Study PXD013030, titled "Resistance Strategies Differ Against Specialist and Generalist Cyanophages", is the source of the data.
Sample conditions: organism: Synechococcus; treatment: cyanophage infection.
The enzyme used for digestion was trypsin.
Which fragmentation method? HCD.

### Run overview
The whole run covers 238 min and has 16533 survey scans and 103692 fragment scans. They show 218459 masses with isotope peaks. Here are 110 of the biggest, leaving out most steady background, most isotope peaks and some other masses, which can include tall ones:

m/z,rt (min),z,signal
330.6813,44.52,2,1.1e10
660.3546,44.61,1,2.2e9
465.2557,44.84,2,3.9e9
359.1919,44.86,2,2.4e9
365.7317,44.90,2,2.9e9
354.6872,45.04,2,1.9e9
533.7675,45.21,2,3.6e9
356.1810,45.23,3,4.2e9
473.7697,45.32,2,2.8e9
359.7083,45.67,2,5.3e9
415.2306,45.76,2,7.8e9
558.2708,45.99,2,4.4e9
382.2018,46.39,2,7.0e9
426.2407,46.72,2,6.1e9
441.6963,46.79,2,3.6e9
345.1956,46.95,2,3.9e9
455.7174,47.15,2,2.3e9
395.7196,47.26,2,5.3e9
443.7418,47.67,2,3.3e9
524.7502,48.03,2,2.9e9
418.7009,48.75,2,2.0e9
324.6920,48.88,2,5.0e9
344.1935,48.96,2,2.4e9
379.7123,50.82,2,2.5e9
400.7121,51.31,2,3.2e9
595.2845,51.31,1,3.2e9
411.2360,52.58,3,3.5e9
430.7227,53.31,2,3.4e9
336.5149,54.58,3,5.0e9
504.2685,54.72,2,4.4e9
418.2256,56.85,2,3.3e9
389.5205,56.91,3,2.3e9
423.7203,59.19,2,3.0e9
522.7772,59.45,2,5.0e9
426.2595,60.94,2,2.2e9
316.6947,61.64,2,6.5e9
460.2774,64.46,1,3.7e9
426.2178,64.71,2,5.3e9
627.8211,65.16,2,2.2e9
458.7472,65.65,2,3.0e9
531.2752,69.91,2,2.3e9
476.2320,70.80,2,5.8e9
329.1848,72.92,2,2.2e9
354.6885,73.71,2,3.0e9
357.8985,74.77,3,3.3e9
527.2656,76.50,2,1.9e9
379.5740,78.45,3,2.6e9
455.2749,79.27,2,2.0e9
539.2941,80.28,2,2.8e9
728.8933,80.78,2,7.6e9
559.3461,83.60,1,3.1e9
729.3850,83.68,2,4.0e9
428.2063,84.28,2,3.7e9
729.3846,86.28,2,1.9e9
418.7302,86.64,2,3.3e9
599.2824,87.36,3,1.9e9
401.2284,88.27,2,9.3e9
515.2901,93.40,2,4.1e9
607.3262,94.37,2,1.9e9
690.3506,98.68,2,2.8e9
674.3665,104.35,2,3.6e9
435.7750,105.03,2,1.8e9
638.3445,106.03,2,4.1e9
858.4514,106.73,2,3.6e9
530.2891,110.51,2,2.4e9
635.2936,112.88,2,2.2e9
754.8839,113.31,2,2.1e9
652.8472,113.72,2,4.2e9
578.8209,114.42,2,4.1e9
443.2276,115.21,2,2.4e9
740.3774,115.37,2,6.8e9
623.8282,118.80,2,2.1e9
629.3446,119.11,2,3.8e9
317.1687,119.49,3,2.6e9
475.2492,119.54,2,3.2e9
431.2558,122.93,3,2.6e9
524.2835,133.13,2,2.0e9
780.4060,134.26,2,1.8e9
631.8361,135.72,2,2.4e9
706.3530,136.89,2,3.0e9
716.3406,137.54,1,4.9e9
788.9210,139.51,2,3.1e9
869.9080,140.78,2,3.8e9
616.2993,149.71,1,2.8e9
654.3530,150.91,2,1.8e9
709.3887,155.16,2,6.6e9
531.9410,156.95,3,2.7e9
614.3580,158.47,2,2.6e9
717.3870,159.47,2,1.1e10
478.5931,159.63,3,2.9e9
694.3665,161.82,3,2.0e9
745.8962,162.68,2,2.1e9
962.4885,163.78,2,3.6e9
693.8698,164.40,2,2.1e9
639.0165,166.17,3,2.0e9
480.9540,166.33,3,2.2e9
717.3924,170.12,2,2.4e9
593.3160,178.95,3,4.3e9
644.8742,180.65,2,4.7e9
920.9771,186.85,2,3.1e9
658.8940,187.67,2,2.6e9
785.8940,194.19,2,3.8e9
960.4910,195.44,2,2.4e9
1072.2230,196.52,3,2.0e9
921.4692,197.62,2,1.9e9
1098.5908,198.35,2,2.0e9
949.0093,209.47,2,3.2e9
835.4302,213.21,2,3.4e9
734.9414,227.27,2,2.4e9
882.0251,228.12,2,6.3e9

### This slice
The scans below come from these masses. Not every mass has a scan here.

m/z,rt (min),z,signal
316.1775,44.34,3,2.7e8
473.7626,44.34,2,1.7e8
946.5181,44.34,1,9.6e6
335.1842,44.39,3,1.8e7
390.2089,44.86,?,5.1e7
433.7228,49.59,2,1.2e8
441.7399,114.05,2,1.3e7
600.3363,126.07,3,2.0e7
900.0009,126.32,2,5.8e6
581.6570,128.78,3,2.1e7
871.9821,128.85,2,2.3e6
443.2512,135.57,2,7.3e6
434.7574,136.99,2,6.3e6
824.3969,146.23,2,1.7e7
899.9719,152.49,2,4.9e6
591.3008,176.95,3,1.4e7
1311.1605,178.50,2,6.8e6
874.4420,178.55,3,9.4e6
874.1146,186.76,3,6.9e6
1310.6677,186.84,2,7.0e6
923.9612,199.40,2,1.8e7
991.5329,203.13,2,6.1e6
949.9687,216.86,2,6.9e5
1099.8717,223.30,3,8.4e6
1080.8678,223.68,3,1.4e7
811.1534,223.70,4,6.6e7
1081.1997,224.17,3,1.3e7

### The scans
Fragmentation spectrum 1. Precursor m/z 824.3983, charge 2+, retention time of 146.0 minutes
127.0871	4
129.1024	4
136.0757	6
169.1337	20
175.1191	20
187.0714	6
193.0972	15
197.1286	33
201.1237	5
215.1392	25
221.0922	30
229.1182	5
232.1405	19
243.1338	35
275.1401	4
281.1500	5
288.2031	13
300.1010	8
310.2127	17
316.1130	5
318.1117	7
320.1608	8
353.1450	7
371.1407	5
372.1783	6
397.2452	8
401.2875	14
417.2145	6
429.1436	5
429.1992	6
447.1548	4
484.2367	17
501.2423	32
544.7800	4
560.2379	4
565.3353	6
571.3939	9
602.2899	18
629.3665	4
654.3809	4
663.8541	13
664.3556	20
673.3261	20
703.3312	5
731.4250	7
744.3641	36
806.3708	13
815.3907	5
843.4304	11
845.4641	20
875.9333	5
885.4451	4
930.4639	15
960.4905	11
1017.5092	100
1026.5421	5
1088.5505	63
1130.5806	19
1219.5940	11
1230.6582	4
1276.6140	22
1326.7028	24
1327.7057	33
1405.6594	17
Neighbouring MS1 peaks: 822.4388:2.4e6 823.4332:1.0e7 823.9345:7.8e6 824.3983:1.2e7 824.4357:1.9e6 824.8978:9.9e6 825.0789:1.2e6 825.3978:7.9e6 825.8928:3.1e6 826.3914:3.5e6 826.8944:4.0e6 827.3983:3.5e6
Ions assigned: 175.1191 -> y1 +R | 288.2031 -> y2 +L | 401.2875 -> y3 +L | 571.3939 -> y5 +GL | 731.4250 -> y6 +C(cam) | 845.4641 -> y7 +N | 960.4905 -> y8 +D | 1017.5092 -> y9 +G | 1088.5505 -> y10 +A | 544.7800 -> y10^2 | 1219.5940 -> y11 +M | 1276.6140 -> y12 +G | 1405.6594 -> y13 +E | 703.3312 -> y13^2 | 243.1338 -> b2 +LE | 372.1783 -> b3 +E | 429.1992 -> b4 +G | 560.2379 -> b5 +M | 215.1392 -> a2 | 815.3907 -> p-18^2 | 187.0714 -> int EG | 300.1010 -> int EGM-18 | 316.1130 -> int EEG | 318.1117 -> int EGM | 447.1548 -> int EEGM
Peptide call: LEEGMAGDNC(cam)GLLLR
P(correct): 99%

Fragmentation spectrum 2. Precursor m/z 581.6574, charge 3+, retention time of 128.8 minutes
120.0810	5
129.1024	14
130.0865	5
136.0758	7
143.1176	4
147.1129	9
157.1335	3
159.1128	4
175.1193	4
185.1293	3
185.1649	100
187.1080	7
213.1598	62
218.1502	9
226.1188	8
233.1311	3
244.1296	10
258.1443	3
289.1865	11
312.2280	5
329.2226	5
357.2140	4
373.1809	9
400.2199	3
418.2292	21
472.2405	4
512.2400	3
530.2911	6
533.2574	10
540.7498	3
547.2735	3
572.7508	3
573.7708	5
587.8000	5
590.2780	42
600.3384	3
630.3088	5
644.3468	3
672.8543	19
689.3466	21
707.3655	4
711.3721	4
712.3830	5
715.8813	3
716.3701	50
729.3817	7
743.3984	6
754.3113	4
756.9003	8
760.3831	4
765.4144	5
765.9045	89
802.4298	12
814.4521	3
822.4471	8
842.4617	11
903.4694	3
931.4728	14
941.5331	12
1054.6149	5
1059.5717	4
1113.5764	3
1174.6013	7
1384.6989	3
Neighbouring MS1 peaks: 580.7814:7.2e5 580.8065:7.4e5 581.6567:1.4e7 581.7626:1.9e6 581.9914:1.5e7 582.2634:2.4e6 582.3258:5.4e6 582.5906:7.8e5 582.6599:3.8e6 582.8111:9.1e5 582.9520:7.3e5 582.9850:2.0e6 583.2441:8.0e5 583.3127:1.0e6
Ions assigned: 147.1129 -> y1 +K | 218.1502 -> y2 +A | 289.1865 -> y3 +A | 418.2292 -> y4 +E | 533.2574 -> y5 +N(deam) | 590.2780 -> y6 +G | 689.3466 -> y7 +V | 802.4298 -> y8 +L | 931.4728 -> y9 +E | 1059.5717 -> y10 +K | 530.2911 -> y10^2 | 1174.6013 -> y11 +D | 587.8000 -> y11^2 | 644.3468 -> y12^2 +I | 672.8543 -> y13^2 +G | 716.3701 -> y14^2 +S | 765.9045 -> y15^2 +V | 822.4471 -> y16^2 +I | 213.1598 -> b2 +VI | 312.2280 -> b3 +V | 941.5331 -> b9 | 1054.6149 -> b10 +L | 129.1024 -> y1-18 | 130.0865 -> y1-17 | 400.2199 -> y4-18 | 707.3655 -> y14-18^2 | 756.9003 -> y15-18^2 | 185.1649 -> a2 | 159.1128 -> int VS-28 | 187.1080 -> int VS | 244.1296 -> int DK | 258.1443 -> int KE | 357.2140 -> int IDK
Peptide call: VIVSGIDKELVGN(deam)EAAK
P(correct): 99%

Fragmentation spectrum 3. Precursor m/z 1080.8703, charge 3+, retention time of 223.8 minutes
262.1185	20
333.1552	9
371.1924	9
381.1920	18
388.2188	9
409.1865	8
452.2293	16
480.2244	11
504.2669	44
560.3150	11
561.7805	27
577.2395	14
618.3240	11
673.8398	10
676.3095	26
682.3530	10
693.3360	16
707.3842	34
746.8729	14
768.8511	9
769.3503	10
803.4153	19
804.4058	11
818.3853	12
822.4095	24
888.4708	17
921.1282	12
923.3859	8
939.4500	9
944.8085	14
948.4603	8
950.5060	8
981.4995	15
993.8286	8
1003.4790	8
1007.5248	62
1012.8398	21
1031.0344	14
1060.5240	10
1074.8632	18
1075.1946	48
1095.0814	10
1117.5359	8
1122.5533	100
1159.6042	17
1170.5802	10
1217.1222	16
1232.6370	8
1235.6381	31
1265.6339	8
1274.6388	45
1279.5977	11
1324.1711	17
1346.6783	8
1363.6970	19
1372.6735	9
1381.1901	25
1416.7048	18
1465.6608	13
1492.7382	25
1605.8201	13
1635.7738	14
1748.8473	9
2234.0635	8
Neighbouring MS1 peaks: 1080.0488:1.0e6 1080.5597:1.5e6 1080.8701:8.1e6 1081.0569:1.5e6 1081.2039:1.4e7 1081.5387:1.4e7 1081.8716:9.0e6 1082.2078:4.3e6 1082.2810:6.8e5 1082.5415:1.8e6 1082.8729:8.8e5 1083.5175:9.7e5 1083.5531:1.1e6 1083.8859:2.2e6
Ions assigned: 560.3150 -> y6 | 707.3842 -> y7 +F | 822.4095 -> y8 +D | 950.5060 -> y9 +K | 1007.5248 -> y10 +G | 504.2669 -> y10^2 | 1122.5533 -> y11 +N(deam) | 561.7805 -> y11^2 | 1235.6381 -> y12 +L | 618.3240 -> y12^2 | 1363.6970 -> y13 +Q | 682.3530 -> y13^2 | 1492.7382 -> y14 +E | 746.8729 -> y14^2 | 1605.8201 -> y15 +I | 803.4153 -> y15^2 | 888.4708 -> y17^2 +AV | 981.4995 -> y19^2 +AD | 1031.0344 -> y20^2 +V | 1095.0814 -> y21^2 +K | 1159.6042 -> y22^2 +E | 1217.1222 -> y23^2 +D | 1274.6388 -> y24^2 +D | 1324.1711 -> y25^2 +V | 1381.1901 -> y26^2 +N | 1416.7048 -> y27^2 +A | 993.8286 -> y28^3 +F | 1012.8398 -> y29^3 +G | 262.1185 -> b3 +GFG | 409.1865 -> b4 +F | 480.2244 -> b5 +A | 693.3360 -> b7 +NV | 923.3859 -> b9 +DD | 1279.5977 -> b12 +EKV | 1465.6608 -> b14 +AD | 768.8511 -> b15^2 +A | 1635.7738 -> b16 +V | 818.3853 -> b16^2 | 1748.8473 -> b17 +I | 939.4500 -> b18^2 +E | 1003.4790 -> b19^2 +Q | 2234.0635 -> b21 +LN(deam) | 1117.5359 -> b21^2 | 804.4058 -> y8-18 | 1346.6783 -> y13-17 | 673.8398 -> y13-17^2 | 1265.6339 -> y24-18^2 | 1372.6735 -> y26-17^2 | 577.2395 -> b6-17 | 676.3095 -> b7-17 | 381.1920 -> a4 | 452.2293 -> a5 | 1074.8632 -> p-18^3 | 1075.1946 -> p-17^3 | 333.1552 -> int FAN | 371.1924 -> int IEQ | 769.3503 -> b15^2 13C
Peptide call: GFGFANVDDEKVADAVIEQLN(deam)GKDFGGSALR
P(correct): 99%

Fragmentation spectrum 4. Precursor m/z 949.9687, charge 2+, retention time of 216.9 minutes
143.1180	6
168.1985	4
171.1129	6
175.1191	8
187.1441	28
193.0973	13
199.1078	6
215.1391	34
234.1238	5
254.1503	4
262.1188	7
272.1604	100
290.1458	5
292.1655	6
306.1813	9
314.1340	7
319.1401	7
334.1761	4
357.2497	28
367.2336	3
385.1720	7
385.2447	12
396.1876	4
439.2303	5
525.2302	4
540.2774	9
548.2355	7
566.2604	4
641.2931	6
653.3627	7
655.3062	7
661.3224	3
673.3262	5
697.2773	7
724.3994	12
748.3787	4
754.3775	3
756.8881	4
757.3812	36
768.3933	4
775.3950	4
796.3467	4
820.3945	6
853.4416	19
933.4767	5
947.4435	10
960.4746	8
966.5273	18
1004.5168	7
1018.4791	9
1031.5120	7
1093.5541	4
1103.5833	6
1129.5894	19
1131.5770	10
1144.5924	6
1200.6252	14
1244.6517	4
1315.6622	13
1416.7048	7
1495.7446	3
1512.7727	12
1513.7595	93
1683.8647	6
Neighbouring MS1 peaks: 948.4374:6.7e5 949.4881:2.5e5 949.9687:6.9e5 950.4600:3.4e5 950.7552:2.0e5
Ions assigned: 175.1191 -> y1 +R | 673.3262 -> y6 | 820.3945 -> y7 +F | 933.4767 -> y8 +L | 1004.5168 -> y9 +A | 1103.5833 -> y10 +V | 396.1876 -> b4 | 525.2302 -> b5 +E | 697.2773 -> b7 +GD | 796.3467 -> b8 +V
Peptide call: (pyro)-QGVQEGDVVALFAENSPR
P(correct): 90%

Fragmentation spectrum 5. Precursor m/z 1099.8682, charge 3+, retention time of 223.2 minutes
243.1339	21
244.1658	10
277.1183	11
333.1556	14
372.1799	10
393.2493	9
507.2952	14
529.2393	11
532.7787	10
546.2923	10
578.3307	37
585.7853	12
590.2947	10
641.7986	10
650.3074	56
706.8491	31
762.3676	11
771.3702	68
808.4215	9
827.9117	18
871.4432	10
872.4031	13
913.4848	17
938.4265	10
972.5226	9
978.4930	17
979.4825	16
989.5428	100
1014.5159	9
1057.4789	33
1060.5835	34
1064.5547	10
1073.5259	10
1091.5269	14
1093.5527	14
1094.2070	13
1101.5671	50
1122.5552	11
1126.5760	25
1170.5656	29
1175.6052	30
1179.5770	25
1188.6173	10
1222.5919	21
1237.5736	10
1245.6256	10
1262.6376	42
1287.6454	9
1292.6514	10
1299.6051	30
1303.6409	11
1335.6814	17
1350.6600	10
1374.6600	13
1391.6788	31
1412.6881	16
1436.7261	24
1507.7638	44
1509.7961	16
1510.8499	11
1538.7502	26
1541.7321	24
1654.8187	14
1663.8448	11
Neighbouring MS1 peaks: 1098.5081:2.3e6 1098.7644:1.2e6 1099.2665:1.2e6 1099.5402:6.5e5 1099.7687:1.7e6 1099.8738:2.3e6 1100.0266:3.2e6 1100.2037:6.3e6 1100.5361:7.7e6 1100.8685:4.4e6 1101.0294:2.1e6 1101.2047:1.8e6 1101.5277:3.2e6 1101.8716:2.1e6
Ions assigned: 1179.5770 -> y11 | 590.2947 -> y11^2 | 1292.6514 -> y12 +L | 1245.6256 -> y23^2 | 1436.7261 -> y27-17^2 | 1538.7502 -> y29-17^2 | 1094.2070 -> p-17^3
Peptide call: GFGFANVDDEKVADAVIEQLNGK(cm)DFGGSALR
P(correct): 30%

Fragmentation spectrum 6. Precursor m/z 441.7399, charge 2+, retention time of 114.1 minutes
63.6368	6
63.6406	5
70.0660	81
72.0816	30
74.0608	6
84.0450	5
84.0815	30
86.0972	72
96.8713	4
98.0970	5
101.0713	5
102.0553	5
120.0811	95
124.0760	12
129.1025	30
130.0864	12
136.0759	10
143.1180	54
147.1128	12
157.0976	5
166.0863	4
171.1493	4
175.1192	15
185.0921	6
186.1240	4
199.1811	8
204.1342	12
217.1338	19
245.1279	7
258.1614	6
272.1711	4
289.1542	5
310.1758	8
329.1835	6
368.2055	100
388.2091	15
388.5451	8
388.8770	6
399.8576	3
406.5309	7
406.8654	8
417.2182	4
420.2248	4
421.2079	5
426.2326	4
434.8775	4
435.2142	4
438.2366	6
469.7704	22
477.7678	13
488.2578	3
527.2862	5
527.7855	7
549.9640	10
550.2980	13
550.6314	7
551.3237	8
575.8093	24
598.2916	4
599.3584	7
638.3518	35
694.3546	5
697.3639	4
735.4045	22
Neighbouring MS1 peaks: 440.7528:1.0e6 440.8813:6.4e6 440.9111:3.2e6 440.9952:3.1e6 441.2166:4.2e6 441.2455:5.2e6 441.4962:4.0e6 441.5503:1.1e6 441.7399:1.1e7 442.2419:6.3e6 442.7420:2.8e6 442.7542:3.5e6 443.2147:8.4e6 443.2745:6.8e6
Ions assigned: 147.1128 -> y1 +K | 310.1758 -> y2 +Y | 438.2366 -> y3 +Q | 551.3237 -> y4 +I | 638.3518 -> y5 +S | 735.4045 -> y6 +P | 368.2055 -> y6^2 | 245.1279 -> b2 +FP | 129.1025 -> y1-18 | 130.0864 -> y1-17 | 420.2248 -> y3-18 | 421.2079 -> y3-17 | 217.1338 -> a2 | 157.0976 -> int PS-28 | 185.0921 -> int PS | 329.1835 -> int SIQ | 426.2326 -> int PSIQ | 70.0660 -> imm(P) | 84.0450 -> imm(Q-17) | 84.0815 -> imm(K-17) | 86.0972 -> imm(L/I) | 101.0713 -> imm(Q) | 120.0811 -> imm(F) | 136.0759 -> imm(Y)
Peptide call: FPSIQYK
P(correct): 99%

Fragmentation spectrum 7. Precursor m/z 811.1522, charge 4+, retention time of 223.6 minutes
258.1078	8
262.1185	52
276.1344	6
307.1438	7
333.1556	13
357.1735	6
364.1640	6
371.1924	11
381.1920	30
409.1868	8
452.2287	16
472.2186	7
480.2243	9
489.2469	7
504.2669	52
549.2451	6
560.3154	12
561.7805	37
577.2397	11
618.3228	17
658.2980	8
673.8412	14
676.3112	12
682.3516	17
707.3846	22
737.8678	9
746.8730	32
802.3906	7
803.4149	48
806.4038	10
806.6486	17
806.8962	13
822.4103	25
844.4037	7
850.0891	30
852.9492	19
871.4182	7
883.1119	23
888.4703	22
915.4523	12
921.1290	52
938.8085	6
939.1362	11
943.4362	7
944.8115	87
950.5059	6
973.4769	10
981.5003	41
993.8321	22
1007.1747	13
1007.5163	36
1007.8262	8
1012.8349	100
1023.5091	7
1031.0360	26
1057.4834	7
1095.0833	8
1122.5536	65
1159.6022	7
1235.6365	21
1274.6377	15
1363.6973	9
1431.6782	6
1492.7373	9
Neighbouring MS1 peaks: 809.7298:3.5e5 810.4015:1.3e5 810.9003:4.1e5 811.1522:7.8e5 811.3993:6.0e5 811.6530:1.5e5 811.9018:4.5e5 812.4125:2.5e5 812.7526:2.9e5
Ions assigned: 560.3154 -> y6 | 707.3846 -> y7 +F | 822.4103 -> y8 +D | 950.5059 -> y9 +K | 504.2669 -> y10^2 +G | 1122.5536 -> y11 +N(deam) | 561.7805 -> y11^2 | 1235.6365 -> y12 +L | 618.3228 -> y12^2 | 1363.6973 -> y13 +Q | 682.3516 -> y13^2 | 1492.7373 -> y14 +E | 746.8730 -> y14^2 | 803.4149 -> y15^2 +I | 852.9492 -> y16^2 +V | 888.4703 -> y17^2 +A | 981.5003 -> y19^2 +AD | 1031.0360 -> y20^2 +V | 1095.0833 -> y21^2 +K | 1159.6022 -> y22^2 +E | 1274.6377 -> y24^2 +DD | 850.0891 -> y24^3 | 883.1119 -> y25^3 +V | 921.1290 -> y26^3 +N | 944.8115 -> y27^3 +A | 993.8321 -> y28^3 +F | 1012.8349 -> y29^3 +G | 262.1185 -> b3 +GFG | 409.1868 -> b4 +F | 480.2243 -> b5 +A | 673.8412 -> y13-17^2 | 737.8678 -> y14-18^2 | 577.2397 -> b6-17 | 676.3112 -> b7-17 | 381.1920 -> a4 | 452.2287 -> a5 | 806.4038 -> p-18^4 | 806.6486 -> p-17^4 | 258.1078 -> int EQ | 276.1344 -> int GFA | 333.1556 -> int FAN | 371.1924 -> int IEQ | 806.8962 -> p-17^4 13C
Peptide call: GFGFANVDDEKVADAVIEQLN(deam)GKDFGGSALR via the M+1 peak
P(correct): 90%

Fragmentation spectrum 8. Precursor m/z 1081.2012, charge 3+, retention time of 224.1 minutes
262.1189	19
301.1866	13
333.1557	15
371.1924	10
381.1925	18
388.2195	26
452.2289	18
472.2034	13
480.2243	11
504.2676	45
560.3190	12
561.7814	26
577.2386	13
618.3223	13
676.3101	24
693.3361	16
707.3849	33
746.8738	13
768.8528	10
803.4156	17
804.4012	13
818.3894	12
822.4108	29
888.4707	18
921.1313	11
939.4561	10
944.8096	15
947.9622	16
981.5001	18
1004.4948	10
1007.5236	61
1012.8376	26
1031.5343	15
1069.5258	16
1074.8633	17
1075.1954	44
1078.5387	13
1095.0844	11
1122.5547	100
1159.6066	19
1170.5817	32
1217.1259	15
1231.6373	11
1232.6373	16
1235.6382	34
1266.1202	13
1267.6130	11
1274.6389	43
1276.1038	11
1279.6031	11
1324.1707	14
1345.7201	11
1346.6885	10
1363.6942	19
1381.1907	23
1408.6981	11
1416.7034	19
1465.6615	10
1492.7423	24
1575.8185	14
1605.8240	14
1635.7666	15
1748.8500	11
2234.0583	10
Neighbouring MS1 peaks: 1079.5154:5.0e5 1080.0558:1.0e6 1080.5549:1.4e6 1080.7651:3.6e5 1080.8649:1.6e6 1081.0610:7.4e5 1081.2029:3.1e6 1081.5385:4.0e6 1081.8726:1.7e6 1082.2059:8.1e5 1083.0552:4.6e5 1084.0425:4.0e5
Ions assigned: 560.3190 -> y6 | 707.3849 -> y7 +F | 822.4108 -> y8 +D | 1007.5236 -> y10 +GK | 504.2676 -> y10^2 | 1122.5547 -> y11 +N(deam) | 561.7814 -> y11^2 | 1235.6382 -> y12 +L | 618.3223 -> y12^2 | 1363.6942 -> y13 +Q | 1492.7423 -> y14 +E | 746.8738 -> y14^2 | 1605.8240 -> y15 +I | 803.4156 -> y15^2 | 888.4707 -> y17^2 +AV | 981.5001 -> y19^2 +AD | 1095.0844 -> y21^2 +KV | 1159.6066 -> y22^2 +E | 1217.1259 -> y23^2 +D | 1274.6389 -> y24^2 +D | 1324.1707 -> y25^2 +V | 1381.1907 -> y26^2 +N | 1416.7034 -> y27^2 +A | 1012.8376 -> y29^3 +GF | 262.1189 -> b3 +GFG | 480.2243 -> b5 +FA | 693.3361 -> b7 +NV | 1279.6031 -> b12 | 1465.6615 -> b14 +AD | 768.8528 -> b15^2 +A | 1635.7666 -> b16 +V | 818.3894 -> b16^2 | 1748.8500 -> b17 +I | 939.4561 -> b18^2 +E | 2234.0583 -> b21 +QLN(deam) | 1267.6130 -> b24^2 +GKD | 804.4012 -> y8-18 | 1266.1202 -> y24-17^2 | 577.2386 -> b6-17 | 676.3101 -> b7-17 | 452.2289 -> a5 | 1074.8633 -> p-18^3 | 1075.1954 -> p-17^3 | 333.1557 -> int FAN | 371.1924 -> int IEQ
Peptide call: GFGFANVDDEKVADAVIEQLN(deam)GKDFGGSALR via the M+1 peak
P(correct): 90%

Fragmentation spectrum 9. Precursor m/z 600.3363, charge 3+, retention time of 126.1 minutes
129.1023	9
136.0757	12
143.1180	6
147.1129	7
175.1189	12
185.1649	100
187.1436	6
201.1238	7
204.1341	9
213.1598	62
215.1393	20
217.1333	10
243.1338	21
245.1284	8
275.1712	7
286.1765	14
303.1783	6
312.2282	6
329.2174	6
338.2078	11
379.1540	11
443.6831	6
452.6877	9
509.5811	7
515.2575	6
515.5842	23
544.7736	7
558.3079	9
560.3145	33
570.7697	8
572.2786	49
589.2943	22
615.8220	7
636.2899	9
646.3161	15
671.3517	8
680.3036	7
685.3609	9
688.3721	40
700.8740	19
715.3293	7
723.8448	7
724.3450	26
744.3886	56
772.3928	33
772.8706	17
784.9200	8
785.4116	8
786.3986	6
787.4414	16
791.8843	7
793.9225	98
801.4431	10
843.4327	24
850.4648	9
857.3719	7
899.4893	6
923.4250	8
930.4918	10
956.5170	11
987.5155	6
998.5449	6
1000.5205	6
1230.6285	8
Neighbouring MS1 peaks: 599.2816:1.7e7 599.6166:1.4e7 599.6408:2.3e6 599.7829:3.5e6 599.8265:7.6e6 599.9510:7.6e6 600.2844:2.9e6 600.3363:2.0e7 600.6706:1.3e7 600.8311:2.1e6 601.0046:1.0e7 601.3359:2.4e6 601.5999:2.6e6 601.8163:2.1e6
Relative to scan 2, the neutral mass is about 56.04 Da heavier. Shared peaks include scan 2's b2, b3 and y1. Shifted by that mass, divided by the ion's charge: scan 2's y5 to 589.2943 (y6 here), y10^2 to 558.3079, y11 to 1230.6285, y11^2 to 615.8220, y13^2 to 700.8740.
Ions assigned: 147.1129 -> y1 +K | 589.2943 -> y6 | 801.4431 -> y8 +LV | 930.4918 -> y9 +E | 558.3079 -> y10^2 +K(cam) | 1230.6285 -> y11 +D | 615.8220 -> y11^2 | 700.8740 -> y13^2 +GI | 744.3886 -> y14^2 +S | 793.9225 -> y15^2 +V | 850.4648 -> y16^2 +I | 213.1598 -> b2 +VI | 312.2282 -> b3 +V | 998.5449 -> b9 | 129.1023 -> y1-18 | 201.1238 -> y2-17 | 784.9200 -> y15-18^2 | 785.4116 -> y15-17^2 | 185.1649 -> a2 | 215.1393 -> int EL-28 | 243.1338 -> int EL
Peptide call: VIVSGIDK(cam)ELVGNEAAK
P(correct): 60%
Also possible: VIVSGIDKE(cam)LVGNEAAK [10%]
Same sequence; the site is what is uncertain.

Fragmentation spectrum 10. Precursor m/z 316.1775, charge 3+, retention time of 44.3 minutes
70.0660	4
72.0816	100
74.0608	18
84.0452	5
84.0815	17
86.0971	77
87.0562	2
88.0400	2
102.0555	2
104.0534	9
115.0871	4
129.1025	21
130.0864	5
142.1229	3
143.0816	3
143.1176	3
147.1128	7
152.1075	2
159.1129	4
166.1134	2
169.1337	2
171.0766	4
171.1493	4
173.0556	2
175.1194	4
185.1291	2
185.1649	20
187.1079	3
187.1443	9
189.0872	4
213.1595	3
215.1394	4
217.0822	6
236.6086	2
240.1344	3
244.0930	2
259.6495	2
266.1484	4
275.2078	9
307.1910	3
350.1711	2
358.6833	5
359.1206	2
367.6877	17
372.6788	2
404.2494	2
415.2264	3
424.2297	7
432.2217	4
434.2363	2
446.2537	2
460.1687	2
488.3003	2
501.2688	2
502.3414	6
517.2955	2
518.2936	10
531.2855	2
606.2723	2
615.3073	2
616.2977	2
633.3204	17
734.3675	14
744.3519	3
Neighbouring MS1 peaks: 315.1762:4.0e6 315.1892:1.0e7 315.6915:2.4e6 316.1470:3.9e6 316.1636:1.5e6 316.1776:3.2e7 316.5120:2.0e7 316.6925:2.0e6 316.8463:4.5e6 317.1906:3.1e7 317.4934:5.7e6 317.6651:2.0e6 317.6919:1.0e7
Ions assigned: 147.1128 -> y1 +K | 74.0608 -> y1^2 | 275.2078 -> y2 +K | 404.2494 -> y3 +E | 518.2936 -> y4 +N | 259.6495 -> y4^2 | 633.3204 -> y5 +D | 734.3675 -> y6 +T | 367.6877 -> y6^2 | 424.2297 -> y7^2 +L | 213.1595 -> b2 +VL | 129.1025 -> y1-18 | 130.0864 -> y1-17 | 501.2688 -> y4-17 | 615.3073 -> y5-18 | 616.2977 -> y5-17 | 358.6833 -> y6-18^2 | 415.2264 -> y7-18^2 | 185.1649 -> a2 | 187.1443 -> int LT-28 | 189.0872 -> int TD-28 | 215.1394 -> int LT | 217.0822 -> int TD | 244.0930 -> int NE | 359.1206 -> int DNE | 460.1687 -> int TDNE | 72.0816 -> imm(V) | 84.0452 -> imm(E-18) | 84.0815 -> imm(K-17) | 86.0971 -> imm(L/I) | 87.0562 -> imm(N) | 88.0400 -> imm(D) | 102.0555 -> imm(E)
Peptide call: VLTDNEKK
P(correct): 99%

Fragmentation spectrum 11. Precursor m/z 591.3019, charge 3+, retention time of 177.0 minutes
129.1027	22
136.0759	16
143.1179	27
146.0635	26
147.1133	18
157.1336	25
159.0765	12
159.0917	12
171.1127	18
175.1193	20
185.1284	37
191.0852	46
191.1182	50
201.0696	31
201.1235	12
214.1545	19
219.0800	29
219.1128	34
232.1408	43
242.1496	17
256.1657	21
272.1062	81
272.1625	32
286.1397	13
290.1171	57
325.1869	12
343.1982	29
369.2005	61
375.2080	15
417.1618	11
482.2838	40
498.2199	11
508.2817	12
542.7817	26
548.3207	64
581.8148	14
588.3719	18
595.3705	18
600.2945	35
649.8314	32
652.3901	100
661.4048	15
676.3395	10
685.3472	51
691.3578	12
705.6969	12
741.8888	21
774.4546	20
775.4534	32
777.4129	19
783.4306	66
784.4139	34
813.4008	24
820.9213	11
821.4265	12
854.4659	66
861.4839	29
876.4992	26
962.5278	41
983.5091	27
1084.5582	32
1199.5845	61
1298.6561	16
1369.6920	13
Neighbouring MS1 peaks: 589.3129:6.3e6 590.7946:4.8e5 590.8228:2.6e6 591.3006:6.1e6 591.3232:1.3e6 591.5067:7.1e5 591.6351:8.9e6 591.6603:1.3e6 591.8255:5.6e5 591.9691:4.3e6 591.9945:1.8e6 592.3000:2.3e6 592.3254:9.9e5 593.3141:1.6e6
Ions assigned: 175.1193 -> y1 +R | 232.1408 -> y2 +G | 369.2005 -> y3 +H | 482.2838 -> y4 +I | 595.3705 -> y5 +L | 652.3901 -> y6 +G | 783.4306 -> y7 +M | 854.4659 -> y8 +A | 983.5091 -> y9 +E | 1084.5582 -> y10 +T | 542.7817 -> y10^2 | 1199.5845 -> y11 +D | 600.2945 -> y11^2 | 1298.6561 -> y12 +V | 649.8314 -> y12^2 | 1369.6920 -> y13 +A | 685.3472 -> y13^2 | 741.8888 -> y14^2 +L | 777.4129 -> y15^2 +A | 820.9213 -> y16^2 +S | 219.0800 -> b2 +MS | 290.1171 -> b3 +A | 676.3395 -> y13-18^2 | 201.0696 -> b2-18 | 272.1062 -> b3-18 | 191.0852 -> a2 | 143.1179 -> int AV-28 | 157.1336 -> int AL-28 | 159.0765 -> int SA | 171.1127 -> int AV | 185.1284 -> int AL | 256.1657 -> int ALA | 272.1625 -> int SAL | 286.1397 -> int AVD | 343.1982 -> int SALA | 417.1618 -> int DTEA | 821.4265 -> y16^2 13C
Peptide call: MSALAVDTEAMGLIHGR
P(correct): 99%
Apparently also in the isolation window: FATSWTNLIK, 2+, precursor 590.82. Ions: 147.1133 -> y1 | 219.1128 -> b2 | 588.3719 -> y5 | 774.4546 -> y6 | 861.4839 -> y7 | 962.5278 -> y8

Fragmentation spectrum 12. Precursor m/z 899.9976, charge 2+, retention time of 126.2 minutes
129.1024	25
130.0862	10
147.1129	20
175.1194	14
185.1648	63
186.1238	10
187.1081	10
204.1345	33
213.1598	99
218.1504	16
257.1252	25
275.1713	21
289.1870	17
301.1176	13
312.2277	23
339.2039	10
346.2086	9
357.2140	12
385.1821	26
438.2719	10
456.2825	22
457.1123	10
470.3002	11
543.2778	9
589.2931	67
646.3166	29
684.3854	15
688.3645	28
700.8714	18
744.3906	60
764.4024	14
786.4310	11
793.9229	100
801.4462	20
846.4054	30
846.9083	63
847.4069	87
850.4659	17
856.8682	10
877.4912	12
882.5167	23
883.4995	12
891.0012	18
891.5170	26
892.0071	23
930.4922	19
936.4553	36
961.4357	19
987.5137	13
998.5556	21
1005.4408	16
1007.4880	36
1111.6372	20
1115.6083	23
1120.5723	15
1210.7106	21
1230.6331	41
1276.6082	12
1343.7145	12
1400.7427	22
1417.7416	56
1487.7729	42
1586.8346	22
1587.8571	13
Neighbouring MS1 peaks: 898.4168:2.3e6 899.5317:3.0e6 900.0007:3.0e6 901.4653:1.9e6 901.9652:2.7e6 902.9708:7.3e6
Relative to scan 2, this peptide measures about 56.03 Da heavier. The peaks in common include that scan's b2, b3, y1, y2 and y3. Moved by the same mass, divided by the ion's charge: scan 2's y5 to 589.2931 (y6 here), y10 to 1115.6083, y11 to 1230.6331, y13^2 to 700.8714, y14^2 to 744.3906.
Ions assigned: 147.1129 -> y1 +K | 218.1504 -> y2 +A | 289.1870 -> y3 +A | 589.2931 -> y6 +GNE | 688.3645 -> y7 +V | 801.4462 -> y8 +L | 930.4922 -> y9 +E | 1115.6083 -> y10 +K(cam) | 1230.6331 -> y11 +D | 1343.7145 -> y12 +I | 1400.7427 -> y13 +G | 700.8714 -> y13^2 | 1487.7729 -> y14 +S | 744.3906 -> y14^2 | 1586.8346 -> y15 +V | 793.9229 -> y15^2 | 850.4659 -> y16^2 +I | 213.1598 -> b2 +VI | 312.2277 -> b3 +V | 456.2825 -> b5 +SG | 998.5556 -> b9 | 1111.6372 -> b10 +L | 1210.7106 -> b11 +V | 129.1024 -> y1-18 | 130.0862 -> y1-17 | 438.2719 -> b5-18 | 185.1648 -> a2 | 891.0012 -> p-18^2 | 187.1081 -> int VS | 357.2140 -> int IVSG | 543.2778 -> int IDK(cam)E
Peptide call: VIVSGIDK(cam)ELVGNEAAK
P(correct): 60%
Also possible: VIVSGIDKE(cam)LVGNEAAK [15%]
Same sequence; the site is what is uncertain.

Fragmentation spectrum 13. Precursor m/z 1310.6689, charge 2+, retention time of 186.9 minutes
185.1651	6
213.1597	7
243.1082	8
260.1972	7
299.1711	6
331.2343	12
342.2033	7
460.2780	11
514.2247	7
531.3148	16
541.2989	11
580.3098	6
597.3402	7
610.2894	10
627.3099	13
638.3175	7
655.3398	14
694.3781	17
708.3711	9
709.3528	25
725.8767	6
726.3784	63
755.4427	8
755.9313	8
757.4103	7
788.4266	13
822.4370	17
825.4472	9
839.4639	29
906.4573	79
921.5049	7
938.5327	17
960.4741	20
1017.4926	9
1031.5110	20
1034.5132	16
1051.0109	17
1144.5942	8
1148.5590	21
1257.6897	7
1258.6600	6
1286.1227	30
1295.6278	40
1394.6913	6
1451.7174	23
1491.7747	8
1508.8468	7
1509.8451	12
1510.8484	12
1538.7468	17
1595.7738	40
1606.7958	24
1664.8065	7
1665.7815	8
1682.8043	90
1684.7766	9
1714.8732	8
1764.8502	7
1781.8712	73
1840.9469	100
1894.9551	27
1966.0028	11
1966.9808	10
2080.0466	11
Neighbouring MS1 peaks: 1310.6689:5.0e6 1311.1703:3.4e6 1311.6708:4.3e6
Ions assigned: 260.1972 -> y2 +IK | 331.2343 -> y3 +A | 460.2780 -> y4 +E | 531.3148 -> y5 +A | 694.3781 -> y6 +Y | 906.4573 -> y8 +PD | 1034.5132 -> y9 +Q | 1148.5590 -> y10 +N | 1295.6278 -> y11 +F | 1394.6913 -> y12 +V | 1451.7174 -> y13 +G | 1538.7468 -> y14 +S | 1595.7738 -> y15 +G | 1682.8043 -> y16 +S | 1781.8712 -> y17 +V | 1894.9551 -> y18 +I | 1966.0028 -> y19 +A | 2080.0466 -> y20 +N | 213.1597 -> b2 +VI | 342.2033 -> b3 +E | 541.2989 -> b6 +AGA | 655.3398 -> b7 +N | 726.3784 -> b8 +A | 839.4639 -> b9 +I | 938.5327 -> b10 +V | 1714.8732 -> b18 | 1017.4926 -> y9-17 | 1664.8065 -> y16-18 | 1665.7815 -> y16-17 | 1764.8502 -> y17-17 | 1031.5110 -> y20-18^2 | 638.3175 -> b7-17 | 708.3711 -> b8-18 | 709.3528 -> b8-17 | 822.4370 -> b9-17 | 921.5049 -> b10-17 | 185.1651 -> a2 | 243.1082 -> int NQ | 299.1711 -> int NAI
Peptide call: VIEAGANAIVSGSGVFNQPDYAEAIK
P(correct): 99%

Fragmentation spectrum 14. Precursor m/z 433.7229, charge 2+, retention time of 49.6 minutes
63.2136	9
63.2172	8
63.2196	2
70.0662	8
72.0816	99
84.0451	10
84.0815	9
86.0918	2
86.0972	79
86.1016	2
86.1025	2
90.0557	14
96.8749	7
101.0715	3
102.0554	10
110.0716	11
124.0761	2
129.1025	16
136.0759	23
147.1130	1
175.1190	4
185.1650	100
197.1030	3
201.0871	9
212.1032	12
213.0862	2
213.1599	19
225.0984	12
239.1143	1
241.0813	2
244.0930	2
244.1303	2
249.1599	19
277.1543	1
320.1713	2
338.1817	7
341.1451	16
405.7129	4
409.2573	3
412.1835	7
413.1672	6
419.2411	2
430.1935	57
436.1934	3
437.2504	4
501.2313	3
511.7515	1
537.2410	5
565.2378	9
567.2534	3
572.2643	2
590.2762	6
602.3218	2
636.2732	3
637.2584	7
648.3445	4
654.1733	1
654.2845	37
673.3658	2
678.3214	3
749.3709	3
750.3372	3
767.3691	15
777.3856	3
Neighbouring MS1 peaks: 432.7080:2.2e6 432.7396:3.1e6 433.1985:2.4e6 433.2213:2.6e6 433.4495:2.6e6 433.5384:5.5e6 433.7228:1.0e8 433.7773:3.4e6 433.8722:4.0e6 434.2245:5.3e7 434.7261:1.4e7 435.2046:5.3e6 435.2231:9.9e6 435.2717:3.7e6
Ions assigned: 90.0557 -> y1 +A | 430.1935 -> y4 +PNE | 567.2534 -> y5 +H | 654.2845 -> y6 +S | 767.3691 -> y7 +I | 213.1599 -> b2 +VI | 437.2504 -> b4 +SH | 648.3445 -> b6 +PN | 777.3856 -> b7 +E | 201.0871 -> y2-18 | 412.1835 -> y4-18 | 413.1672 -> y4-17 | 636.2732 -> y6-18 | 637.2584 -> y6-17 | 750.3372 -> y7-17 | 419.2411 -> b4-18 | 185.1650 -> a2 | 409.2573 -> a4 | 197.1030 -> int SH-28 | 212.1032 -> int PN | 225.0984 -> int SH | 244.0930 -> int NE | 320.1713 -> int ISH-18 | 338.1817 -> int ISH | 341.1451 -> int PNE | 436.1934 -> int SHPN | 70.0662 -> imm(P) | 72.0816 -> imm(V) | 84.0451 -> imm(E-18) | 86.0972 -> imm(L/I) | 102.0554 -> imm(E) | 110.0716 -> imm(H)
Peptide call: VISHPNEA
P(correct): 99%

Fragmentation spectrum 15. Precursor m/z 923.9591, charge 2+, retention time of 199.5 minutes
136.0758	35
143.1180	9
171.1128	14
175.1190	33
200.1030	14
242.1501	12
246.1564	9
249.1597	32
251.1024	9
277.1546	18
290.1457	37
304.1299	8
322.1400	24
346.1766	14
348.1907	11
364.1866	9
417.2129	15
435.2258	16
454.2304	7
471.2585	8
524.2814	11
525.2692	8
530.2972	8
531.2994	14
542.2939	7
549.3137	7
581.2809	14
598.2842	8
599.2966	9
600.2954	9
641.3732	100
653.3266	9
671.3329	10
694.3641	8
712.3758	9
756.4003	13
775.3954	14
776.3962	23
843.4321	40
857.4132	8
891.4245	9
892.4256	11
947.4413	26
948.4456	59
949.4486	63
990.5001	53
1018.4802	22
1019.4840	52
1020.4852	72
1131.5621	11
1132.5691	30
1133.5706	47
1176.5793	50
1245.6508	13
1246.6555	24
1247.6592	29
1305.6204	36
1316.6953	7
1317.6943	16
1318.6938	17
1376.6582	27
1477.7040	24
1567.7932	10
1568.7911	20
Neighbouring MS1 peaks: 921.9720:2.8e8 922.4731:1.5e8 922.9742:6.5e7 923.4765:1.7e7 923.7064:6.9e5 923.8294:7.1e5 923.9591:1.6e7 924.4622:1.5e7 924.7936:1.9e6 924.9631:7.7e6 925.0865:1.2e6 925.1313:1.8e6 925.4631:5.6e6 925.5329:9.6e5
Ions assigned: 175.1190 -> y1 +R | 246.1564 -> y2 +A | 641.3732 -> y6 | 756.4003 -> y7 +D | 843.4321 -> y8 +S | 990.5001 -> y9 +F | 1176.5793 -> y10 +W | 1305.6204 -> y11 +E | 1376.6582 -> y12 +A | 1477.7040 -> y13 +T | 171.1128 -> b2 +GL | 242.1501 -> b3 +A | 471.2585 -> b5 +QT | 542.2939 -> b6 +A | 671.3329 -> b7 +E | 857.4132 -> b8 +W | 454.2304 -> b5-17 | 524.2814 -> b6-18 | 525.2692 -> b6-17 | 143.1180 -> a2
Peptide call: GLAQTAEWFSDPANLAR
P(correct): 99%

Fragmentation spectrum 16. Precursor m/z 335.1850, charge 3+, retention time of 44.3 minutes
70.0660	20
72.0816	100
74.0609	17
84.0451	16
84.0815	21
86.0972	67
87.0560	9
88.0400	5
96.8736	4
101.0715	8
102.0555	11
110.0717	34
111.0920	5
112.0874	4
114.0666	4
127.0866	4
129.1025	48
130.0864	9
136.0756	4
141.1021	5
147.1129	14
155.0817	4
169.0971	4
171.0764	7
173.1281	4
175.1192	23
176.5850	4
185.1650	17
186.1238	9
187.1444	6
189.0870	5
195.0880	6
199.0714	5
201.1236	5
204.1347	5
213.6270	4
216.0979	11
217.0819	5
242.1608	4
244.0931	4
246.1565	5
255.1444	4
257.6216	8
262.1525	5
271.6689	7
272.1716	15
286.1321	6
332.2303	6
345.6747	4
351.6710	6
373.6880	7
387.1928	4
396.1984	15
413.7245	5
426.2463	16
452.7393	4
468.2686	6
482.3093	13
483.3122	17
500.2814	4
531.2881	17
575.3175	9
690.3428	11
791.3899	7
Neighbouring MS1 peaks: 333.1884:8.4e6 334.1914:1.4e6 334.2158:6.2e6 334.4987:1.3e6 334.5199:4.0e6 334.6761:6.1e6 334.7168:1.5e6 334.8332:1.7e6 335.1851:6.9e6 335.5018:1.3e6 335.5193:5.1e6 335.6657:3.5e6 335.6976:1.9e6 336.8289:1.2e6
Relative to scan 10, this peptide measures about 57.02 Da heavier. Recurring here: scan 10's y1 and y1^2. Shifted by that mass, divided by the ion's charge: scan 10's y2 to 332.2303, y4 to 575.3175, y5 to 690.3428, y6 to 791.3899, y6^2 to 396.1984.
Ions assigned: 147.1129 -> y1 +K | 74.0609 -> y1^2 | 332.2303 -> y2 +K(cam) | 575.3175 -> y4 +NE | 690.3428 -> y5 +D | 345.6747 -> y5^2 | 791.3899 -> y6 +T | 396.1984 -> y6^2 | 452.7393 -> y7^2 +L | 129.1025 -> y1-18 | 130.0864 -> y1-17 | 387.1928 -> y6-18^2 | 185.1650 -> a2 | 72.0816 -> imm(V) | 84.0451 -> imm(E-18) | 84.0815 -> imm(K-17) | 86.0972 -> imm(L/I) | 87.0560 -> imm(N) | 88.0400 -> imm(D) | 102.0555 -> imm(E)
Peptide call: VLTDNEK(cam)K
P(correct): 75%

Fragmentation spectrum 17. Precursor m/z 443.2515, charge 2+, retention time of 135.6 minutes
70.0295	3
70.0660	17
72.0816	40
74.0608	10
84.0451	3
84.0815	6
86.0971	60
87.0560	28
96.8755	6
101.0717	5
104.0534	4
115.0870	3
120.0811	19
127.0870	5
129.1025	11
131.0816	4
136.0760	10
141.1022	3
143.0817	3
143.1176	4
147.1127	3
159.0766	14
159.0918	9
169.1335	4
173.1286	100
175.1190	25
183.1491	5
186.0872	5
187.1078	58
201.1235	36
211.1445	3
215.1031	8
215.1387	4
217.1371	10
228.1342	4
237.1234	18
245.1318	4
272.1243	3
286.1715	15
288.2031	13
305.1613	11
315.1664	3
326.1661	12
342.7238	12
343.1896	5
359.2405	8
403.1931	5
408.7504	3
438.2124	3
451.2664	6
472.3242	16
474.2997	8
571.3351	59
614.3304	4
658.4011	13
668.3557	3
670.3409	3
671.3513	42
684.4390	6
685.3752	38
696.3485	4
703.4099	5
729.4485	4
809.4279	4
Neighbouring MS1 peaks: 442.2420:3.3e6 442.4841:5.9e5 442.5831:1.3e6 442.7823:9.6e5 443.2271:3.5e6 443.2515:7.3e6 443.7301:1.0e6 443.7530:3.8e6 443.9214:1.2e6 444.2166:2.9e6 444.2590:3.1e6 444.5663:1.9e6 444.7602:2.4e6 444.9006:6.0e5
Ions assigned: 175.1190 -> y1 +R | 288.2031 -> y2 +L | 571.3351 -> y4 +PW | 286.1715 -> y4^2 | 685.3752 -> y5 +N | 343.1896 -> y5^2 | 201.1235 -> b2 +SL | 315.1664 -> b3 +N | 668.3557 -> y5-17 | 173.1286 -> a2 | 228.1342 -> int LN | 70.0660 -> imm(P) | 86.0971 -> imm(L/I) | 87.0560 -> imm(N) | 159.0918 -> imm(W)
Peptide call: SLNPWLR
P(correct): 90%

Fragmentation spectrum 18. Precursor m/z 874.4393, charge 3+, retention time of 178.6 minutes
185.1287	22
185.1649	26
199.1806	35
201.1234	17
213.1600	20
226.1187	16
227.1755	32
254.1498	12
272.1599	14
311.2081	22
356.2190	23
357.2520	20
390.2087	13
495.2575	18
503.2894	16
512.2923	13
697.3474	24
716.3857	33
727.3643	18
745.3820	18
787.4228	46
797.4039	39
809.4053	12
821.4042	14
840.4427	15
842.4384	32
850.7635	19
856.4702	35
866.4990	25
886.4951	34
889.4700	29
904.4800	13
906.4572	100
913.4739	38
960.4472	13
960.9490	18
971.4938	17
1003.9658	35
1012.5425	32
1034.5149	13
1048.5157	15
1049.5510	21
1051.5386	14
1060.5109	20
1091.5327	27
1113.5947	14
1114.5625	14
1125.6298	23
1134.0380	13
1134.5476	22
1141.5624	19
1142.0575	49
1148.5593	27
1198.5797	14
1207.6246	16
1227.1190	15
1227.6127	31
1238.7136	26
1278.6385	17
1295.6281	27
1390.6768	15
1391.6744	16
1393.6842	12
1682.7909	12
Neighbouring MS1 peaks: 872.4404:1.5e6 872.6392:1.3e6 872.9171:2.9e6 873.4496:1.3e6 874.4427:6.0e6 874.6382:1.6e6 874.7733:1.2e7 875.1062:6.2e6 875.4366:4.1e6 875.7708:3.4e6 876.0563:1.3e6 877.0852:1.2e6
Against scan 13, this peptide measures about 0.97 Da heavier. Shared peaks include scan 13's b2, y8, y9, y10, y11 and y16. Shifted by that mass: that scan's b8 to 727.3643, b9 to 840.4427.
Ions assigned: 809.4053 -> y7 | 906.4572 -> y8 +P | 1034.5149 -> y9 +Q | 1148.5593 -> y10 +N | 1295.6281 -> y11 +F | 1682.7909 -> y16 | 213.1600 -> b2 +VI | 727.3643 -> b8 | 840.4427 -> b9 +I | 1227.6127 -> b14 | 185.1649 -> a2
Peptide call: VIEAGAN(deam)AIVSGSGVFNQPDYAEAIK
P(correct): 85%

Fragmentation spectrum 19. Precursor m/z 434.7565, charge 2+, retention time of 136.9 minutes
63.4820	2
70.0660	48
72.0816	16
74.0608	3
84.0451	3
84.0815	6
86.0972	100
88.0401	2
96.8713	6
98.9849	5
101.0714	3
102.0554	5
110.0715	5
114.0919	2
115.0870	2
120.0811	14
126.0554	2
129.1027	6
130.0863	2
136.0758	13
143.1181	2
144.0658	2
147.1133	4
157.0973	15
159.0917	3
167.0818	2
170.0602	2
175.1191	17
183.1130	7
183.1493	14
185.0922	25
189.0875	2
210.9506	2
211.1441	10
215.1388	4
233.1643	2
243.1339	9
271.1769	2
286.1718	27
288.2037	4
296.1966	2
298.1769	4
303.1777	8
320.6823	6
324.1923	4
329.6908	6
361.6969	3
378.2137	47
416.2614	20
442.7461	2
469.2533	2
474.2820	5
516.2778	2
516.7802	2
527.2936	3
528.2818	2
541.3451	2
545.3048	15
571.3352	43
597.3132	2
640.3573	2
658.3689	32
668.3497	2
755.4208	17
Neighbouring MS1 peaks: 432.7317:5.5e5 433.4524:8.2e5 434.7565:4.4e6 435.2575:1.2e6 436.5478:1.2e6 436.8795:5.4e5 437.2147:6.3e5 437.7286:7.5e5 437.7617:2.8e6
Ions assigned: 175.1191 -> y1 +R | 288.2037 -> y2 +L | 474.2820 -> y3 +W | 571.3352 -> y4 +P | 286.1718 -> y4^2 | 658.3689 -> y5 +S | 329.6908 -> y5^2 | 755.4208 -> y6 +P | 378.2137 -> y6^2 | 211.1441 -> b2 +LP | 298.1769 -> b3 +S | 271.1769 -> y2-17 | 640.3573 -> y5-18 | 320.6823 -> y5-18^2 | 183.1493 -> a2 | 157.0973 -> int PS-28 | 167.0818 -> int PS-18 | 185.0922 -> int PS | 70.0660 -> imm(P) | 86.0972 -> imm(L/I) | 159.0917 -> imm(W)
Peptide call: LPSPWLR
P(correct): 99%

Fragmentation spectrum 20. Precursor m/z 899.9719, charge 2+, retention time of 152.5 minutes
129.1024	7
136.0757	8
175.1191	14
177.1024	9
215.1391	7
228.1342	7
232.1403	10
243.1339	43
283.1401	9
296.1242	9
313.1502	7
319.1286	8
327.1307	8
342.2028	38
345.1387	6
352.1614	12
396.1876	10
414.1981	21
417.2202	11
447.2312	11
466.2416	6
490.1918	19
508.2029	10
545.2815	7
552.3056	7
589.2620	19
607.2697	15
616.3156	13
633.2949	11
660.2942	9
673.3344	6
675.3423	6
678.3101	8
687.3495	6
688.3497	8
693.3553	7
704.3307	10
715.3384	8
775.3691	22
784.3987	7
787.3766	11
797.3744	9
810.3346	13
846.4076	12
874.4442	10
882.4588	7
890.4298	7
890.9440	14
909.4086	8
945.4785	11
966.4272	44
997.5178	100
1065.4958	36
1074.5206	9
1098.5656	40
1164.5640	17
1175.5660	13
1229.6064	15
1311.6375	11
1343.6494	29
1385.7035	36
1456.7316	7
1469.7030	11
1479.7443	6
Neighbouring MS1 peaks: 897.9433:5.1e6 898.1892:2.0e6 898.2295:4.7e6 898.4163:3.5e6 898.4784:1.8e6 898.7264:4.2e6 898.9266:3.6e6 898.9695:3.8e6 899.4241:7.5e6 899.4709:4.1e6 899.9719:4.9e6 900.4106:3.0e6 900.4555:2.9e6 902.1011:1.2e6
Ions assigned: 175.1191 -> y1 +R | 232.1403 -> y2 +G | 417.2202 -> y4 +GQ | 545.2815 -> y5 +Q | 673.3344 -> y6 +Q | 787.3766 -> y7 +N | 997.5178 -> y9 +PL | 1098.5656 -> y10 +T | 1229.6064 -> y11 +M | 1343.6494 -> y12 +N | 1456.7316 -> y13 +I | 243.1339 -> b2 +LE | 342.2028 -> b3 +V | 552.3056 -> b5-17 | 784.3987 -> b7-17 | 215.1391 -> a2
Peptide call: LEVINMTPLNQQGQGR via the M+1 peak
P(correct): 99%

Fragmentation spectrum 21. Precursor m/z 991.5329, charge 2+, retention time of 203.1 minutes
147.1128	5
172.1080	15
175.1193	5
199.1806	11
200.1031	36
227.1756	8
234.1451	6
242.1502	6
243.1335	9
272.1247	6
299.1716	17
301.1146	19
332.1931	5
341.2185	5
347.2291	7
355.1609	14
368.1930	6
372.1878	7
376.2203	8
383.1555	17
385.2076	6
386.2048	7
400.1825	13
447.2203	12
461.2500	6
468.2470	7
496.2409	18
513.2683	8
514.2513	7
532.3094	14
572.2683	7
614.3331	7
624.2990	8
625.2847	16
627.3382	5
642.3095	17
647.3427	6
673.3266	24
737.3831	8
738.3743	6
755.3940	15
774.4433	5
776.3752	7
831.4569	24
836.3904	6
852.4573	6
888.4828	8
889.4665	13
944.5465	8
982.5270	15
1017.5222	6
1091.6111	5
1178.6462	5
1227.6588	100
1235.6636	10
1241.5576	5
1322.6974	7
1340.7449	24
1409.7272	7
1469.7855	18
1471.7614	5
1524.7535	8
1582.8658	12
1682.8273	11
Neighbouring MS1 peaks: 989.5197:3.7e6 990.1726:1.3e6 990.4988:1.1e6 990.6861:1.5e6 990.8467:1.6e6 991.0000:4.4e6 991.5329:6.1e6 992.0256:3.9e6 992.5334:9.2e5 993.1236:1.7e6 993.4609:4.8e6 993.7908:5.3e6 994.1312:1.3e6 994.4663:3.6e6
Ions assigned: 147.1128 -> y1 +K | 234.1451 -> y2 +S | 376.2203 -> y4 +AA | 532.3094 -> y6 +GV | 647.3427 -> y7 +D | 776.3752 -> y8 +E | 889.4665 -> y9 +L | 1017.5222 -> y10 +Q | 1227.6588 -> y12 +PL | 614.3331 -> y12^2 | 1340.7449 -> y13 +L | 1469.7855 -> y14 +E | 1582.8658 -> y15 +L | 301.1146 -> b3 +QGD | 400.1825 -> b4 +V | 513.2683 -> b5 +L | 642.3095 -> b6 +E | 755.3940 -> b7 +L | 383.1555 -> b4-17 | 496.2409 -> b5-17 | 624.2990 -> b6-18 | 625.2847 -> b6-17 | 737.3831 -> b7-18 | 738.3743 -> b7-17 | 372.1878 -> a4 | 982.5270 -> p-18^2 | 242.1502 -> int LQ | 243.1335 -> int LE | 272.1247 -> int GDV | 299.1716 -> int GVAA | 385.2076 -> int GDVL
Peptide call: QGDVLELPLQLEDGVAASK
P(correct): 90%

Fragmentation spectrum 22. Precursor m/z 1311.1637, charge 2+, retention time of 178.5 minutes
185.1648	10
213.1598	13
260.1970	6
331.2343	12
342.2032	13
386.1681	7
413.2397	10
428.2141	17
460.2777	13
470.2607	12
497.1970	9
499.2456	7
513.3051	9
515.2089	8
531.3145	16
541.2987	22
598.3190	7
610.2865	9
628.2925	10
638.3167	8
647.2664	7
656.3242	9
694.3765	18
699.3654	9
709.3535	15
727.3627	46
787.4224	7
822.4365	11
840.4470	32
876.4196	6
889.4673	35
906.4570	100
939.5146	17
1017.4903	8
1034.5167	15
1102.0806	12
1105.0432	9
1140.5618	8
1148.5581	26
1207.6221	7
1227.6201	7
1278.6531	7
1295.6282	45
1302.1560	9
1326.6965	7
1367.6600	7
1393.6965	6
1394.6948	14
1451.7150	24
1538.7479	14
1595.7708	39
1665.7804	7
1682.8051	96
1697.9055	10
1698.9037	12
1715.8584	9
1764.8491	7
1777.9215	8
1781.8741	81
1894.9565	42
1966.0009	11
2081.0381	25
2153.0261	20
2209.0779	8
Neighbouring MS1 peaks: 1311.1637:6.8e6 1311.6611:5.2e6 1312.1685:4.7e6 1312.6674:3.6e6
Same neutral mass as scan 18, in a different charge state and at about the same time. The peaks in common include that scan's b8, b9, b14, y8, y9, y10, y11 and y16.
Ions assigned: 260.1970 -> y2 +IK | 331.2343 -> y3 +A | 460.2777 -> y4 +E | 531.3145 -> y5 +A | 694.3765 -> y6 +Y | 906.4570 -> y8 +PD | 1034.5167 -> y9 +Q | 1148.5581 -> y10 +N | 1295.6282 -> y11 +F | 1394.6948 -> y12 +V | 1451.7150 -> y13 +G | 1538.7479 -> y14 +S | 1595.7708 -> y15 +G | 1682.8051 -> y16 +S | 1781.8741 -> y17 +V | 1894.9565 -> y18 +I | 1966.0009 -> y19 +A | 2081.0381 -> y20 +N(deam) | 2209.0779 -> y22 +GA | 1105.0432 -> y22^2 | 1140.5618 -> y23^2 +A | 213.1598 -> b2 +VI | 342.2032 -> b3 +E | 413.2397 -> b4 +A | 470.2607 -> b5 +G | 541.2987 -> b6 +A | 656.3242 -> b7 +N(deam) | 727.3627 -> b8 +A | 840.4470 -> b9 +I | 939.5146 -> b10 +V | 1227.6201 -> b14 | 1326.6965 -> b15 +V | 1715.8584 -> b18 +FNQ | 513.3051 -> y5-18 | 1017.4903 -> y9-17 | 1665.7804 -> y16-17 | 1764.8491 -> y17-17 | 638.3167 -> b7-18 | 709.3535 -> b8-18 | 822.4365 -> b9-18 | 185.1648 -> a2 | 699.3654 -> a8 | 1302.1560 -> p-18^2 | 647.2664 -> int PDYAEA
Peptide call: VIEAGAN(deam)AIVSGSGVFNQPDYAEAIK
P(correct): 99%

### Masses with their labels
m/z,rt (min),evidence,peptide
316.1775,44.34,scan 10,VLTDNEKK
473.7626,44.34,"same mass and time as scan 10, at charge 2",VLTDNEKK
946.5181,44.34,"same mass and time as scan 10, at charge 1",VLTDNEKK
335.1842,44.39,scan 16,VLTDNEK(cam)K (uncertain)
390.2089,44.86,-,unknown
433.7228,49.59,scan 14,VISHPNEA
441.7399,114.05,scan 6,FPSIQYK
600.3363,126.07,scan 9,VIVSGIDK(cam)ELVGNEAAK (uncertain)
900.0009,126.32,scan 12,VIVSGIDK(cam)ELVGNEAAK (uncertain)
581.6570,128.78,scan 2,VIVSGIDKELVGN(deam)EAAK
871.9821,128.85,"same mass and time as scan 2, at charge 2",VIVSGIDKELVGN(deam)EAAK
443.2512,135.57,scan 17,SLNPWLR
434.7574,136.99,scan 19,LPSPWLR
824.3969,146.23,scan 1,LEEGMAGDNC(cam)GLLLR
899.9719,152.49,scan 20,LEVINMTPLNQQGQGR via the M+1 peak
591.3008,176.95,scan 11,MSALAVDTEAMGLIHGR
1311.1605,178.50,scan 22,VIEAGAN(deam)AIVSGSGVFNQPDYAEAIK
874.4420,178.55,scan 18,VIEAGAN(deam)AIVSGSGVFNQPDYAEAIK
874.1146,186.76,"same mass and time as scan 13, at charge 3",VIEAGANAIVSGSGVFNQPDYAEAIK
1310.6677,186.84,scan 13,VIEAGANAIVSGSGVFNQPDYAEAIK
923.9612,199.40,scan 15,GLAQTAEWFSDPANLAR
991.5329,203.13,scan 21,QGDVLELPLQLEDGVAASK
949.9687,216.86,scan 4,(pyro)-QGVQEGDVVALFAENSPR
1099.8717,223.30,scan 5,GFGFANVDDEKVADAVIEQLNGK(cm)DFGGSALR (only a guess)
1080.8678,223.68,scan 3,GFGFANVDDEKVADAVIEQLN(deam)GKDFGGSALR
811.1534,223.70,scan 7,GFGFANVDDEKVADAVIEQLN(deam)GKDFGGSALR via the M+1 peak
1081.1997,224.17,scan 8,GFGFANVDDEKVADAVIEQLN(deam)GKDFGGSALR via the M+1 peak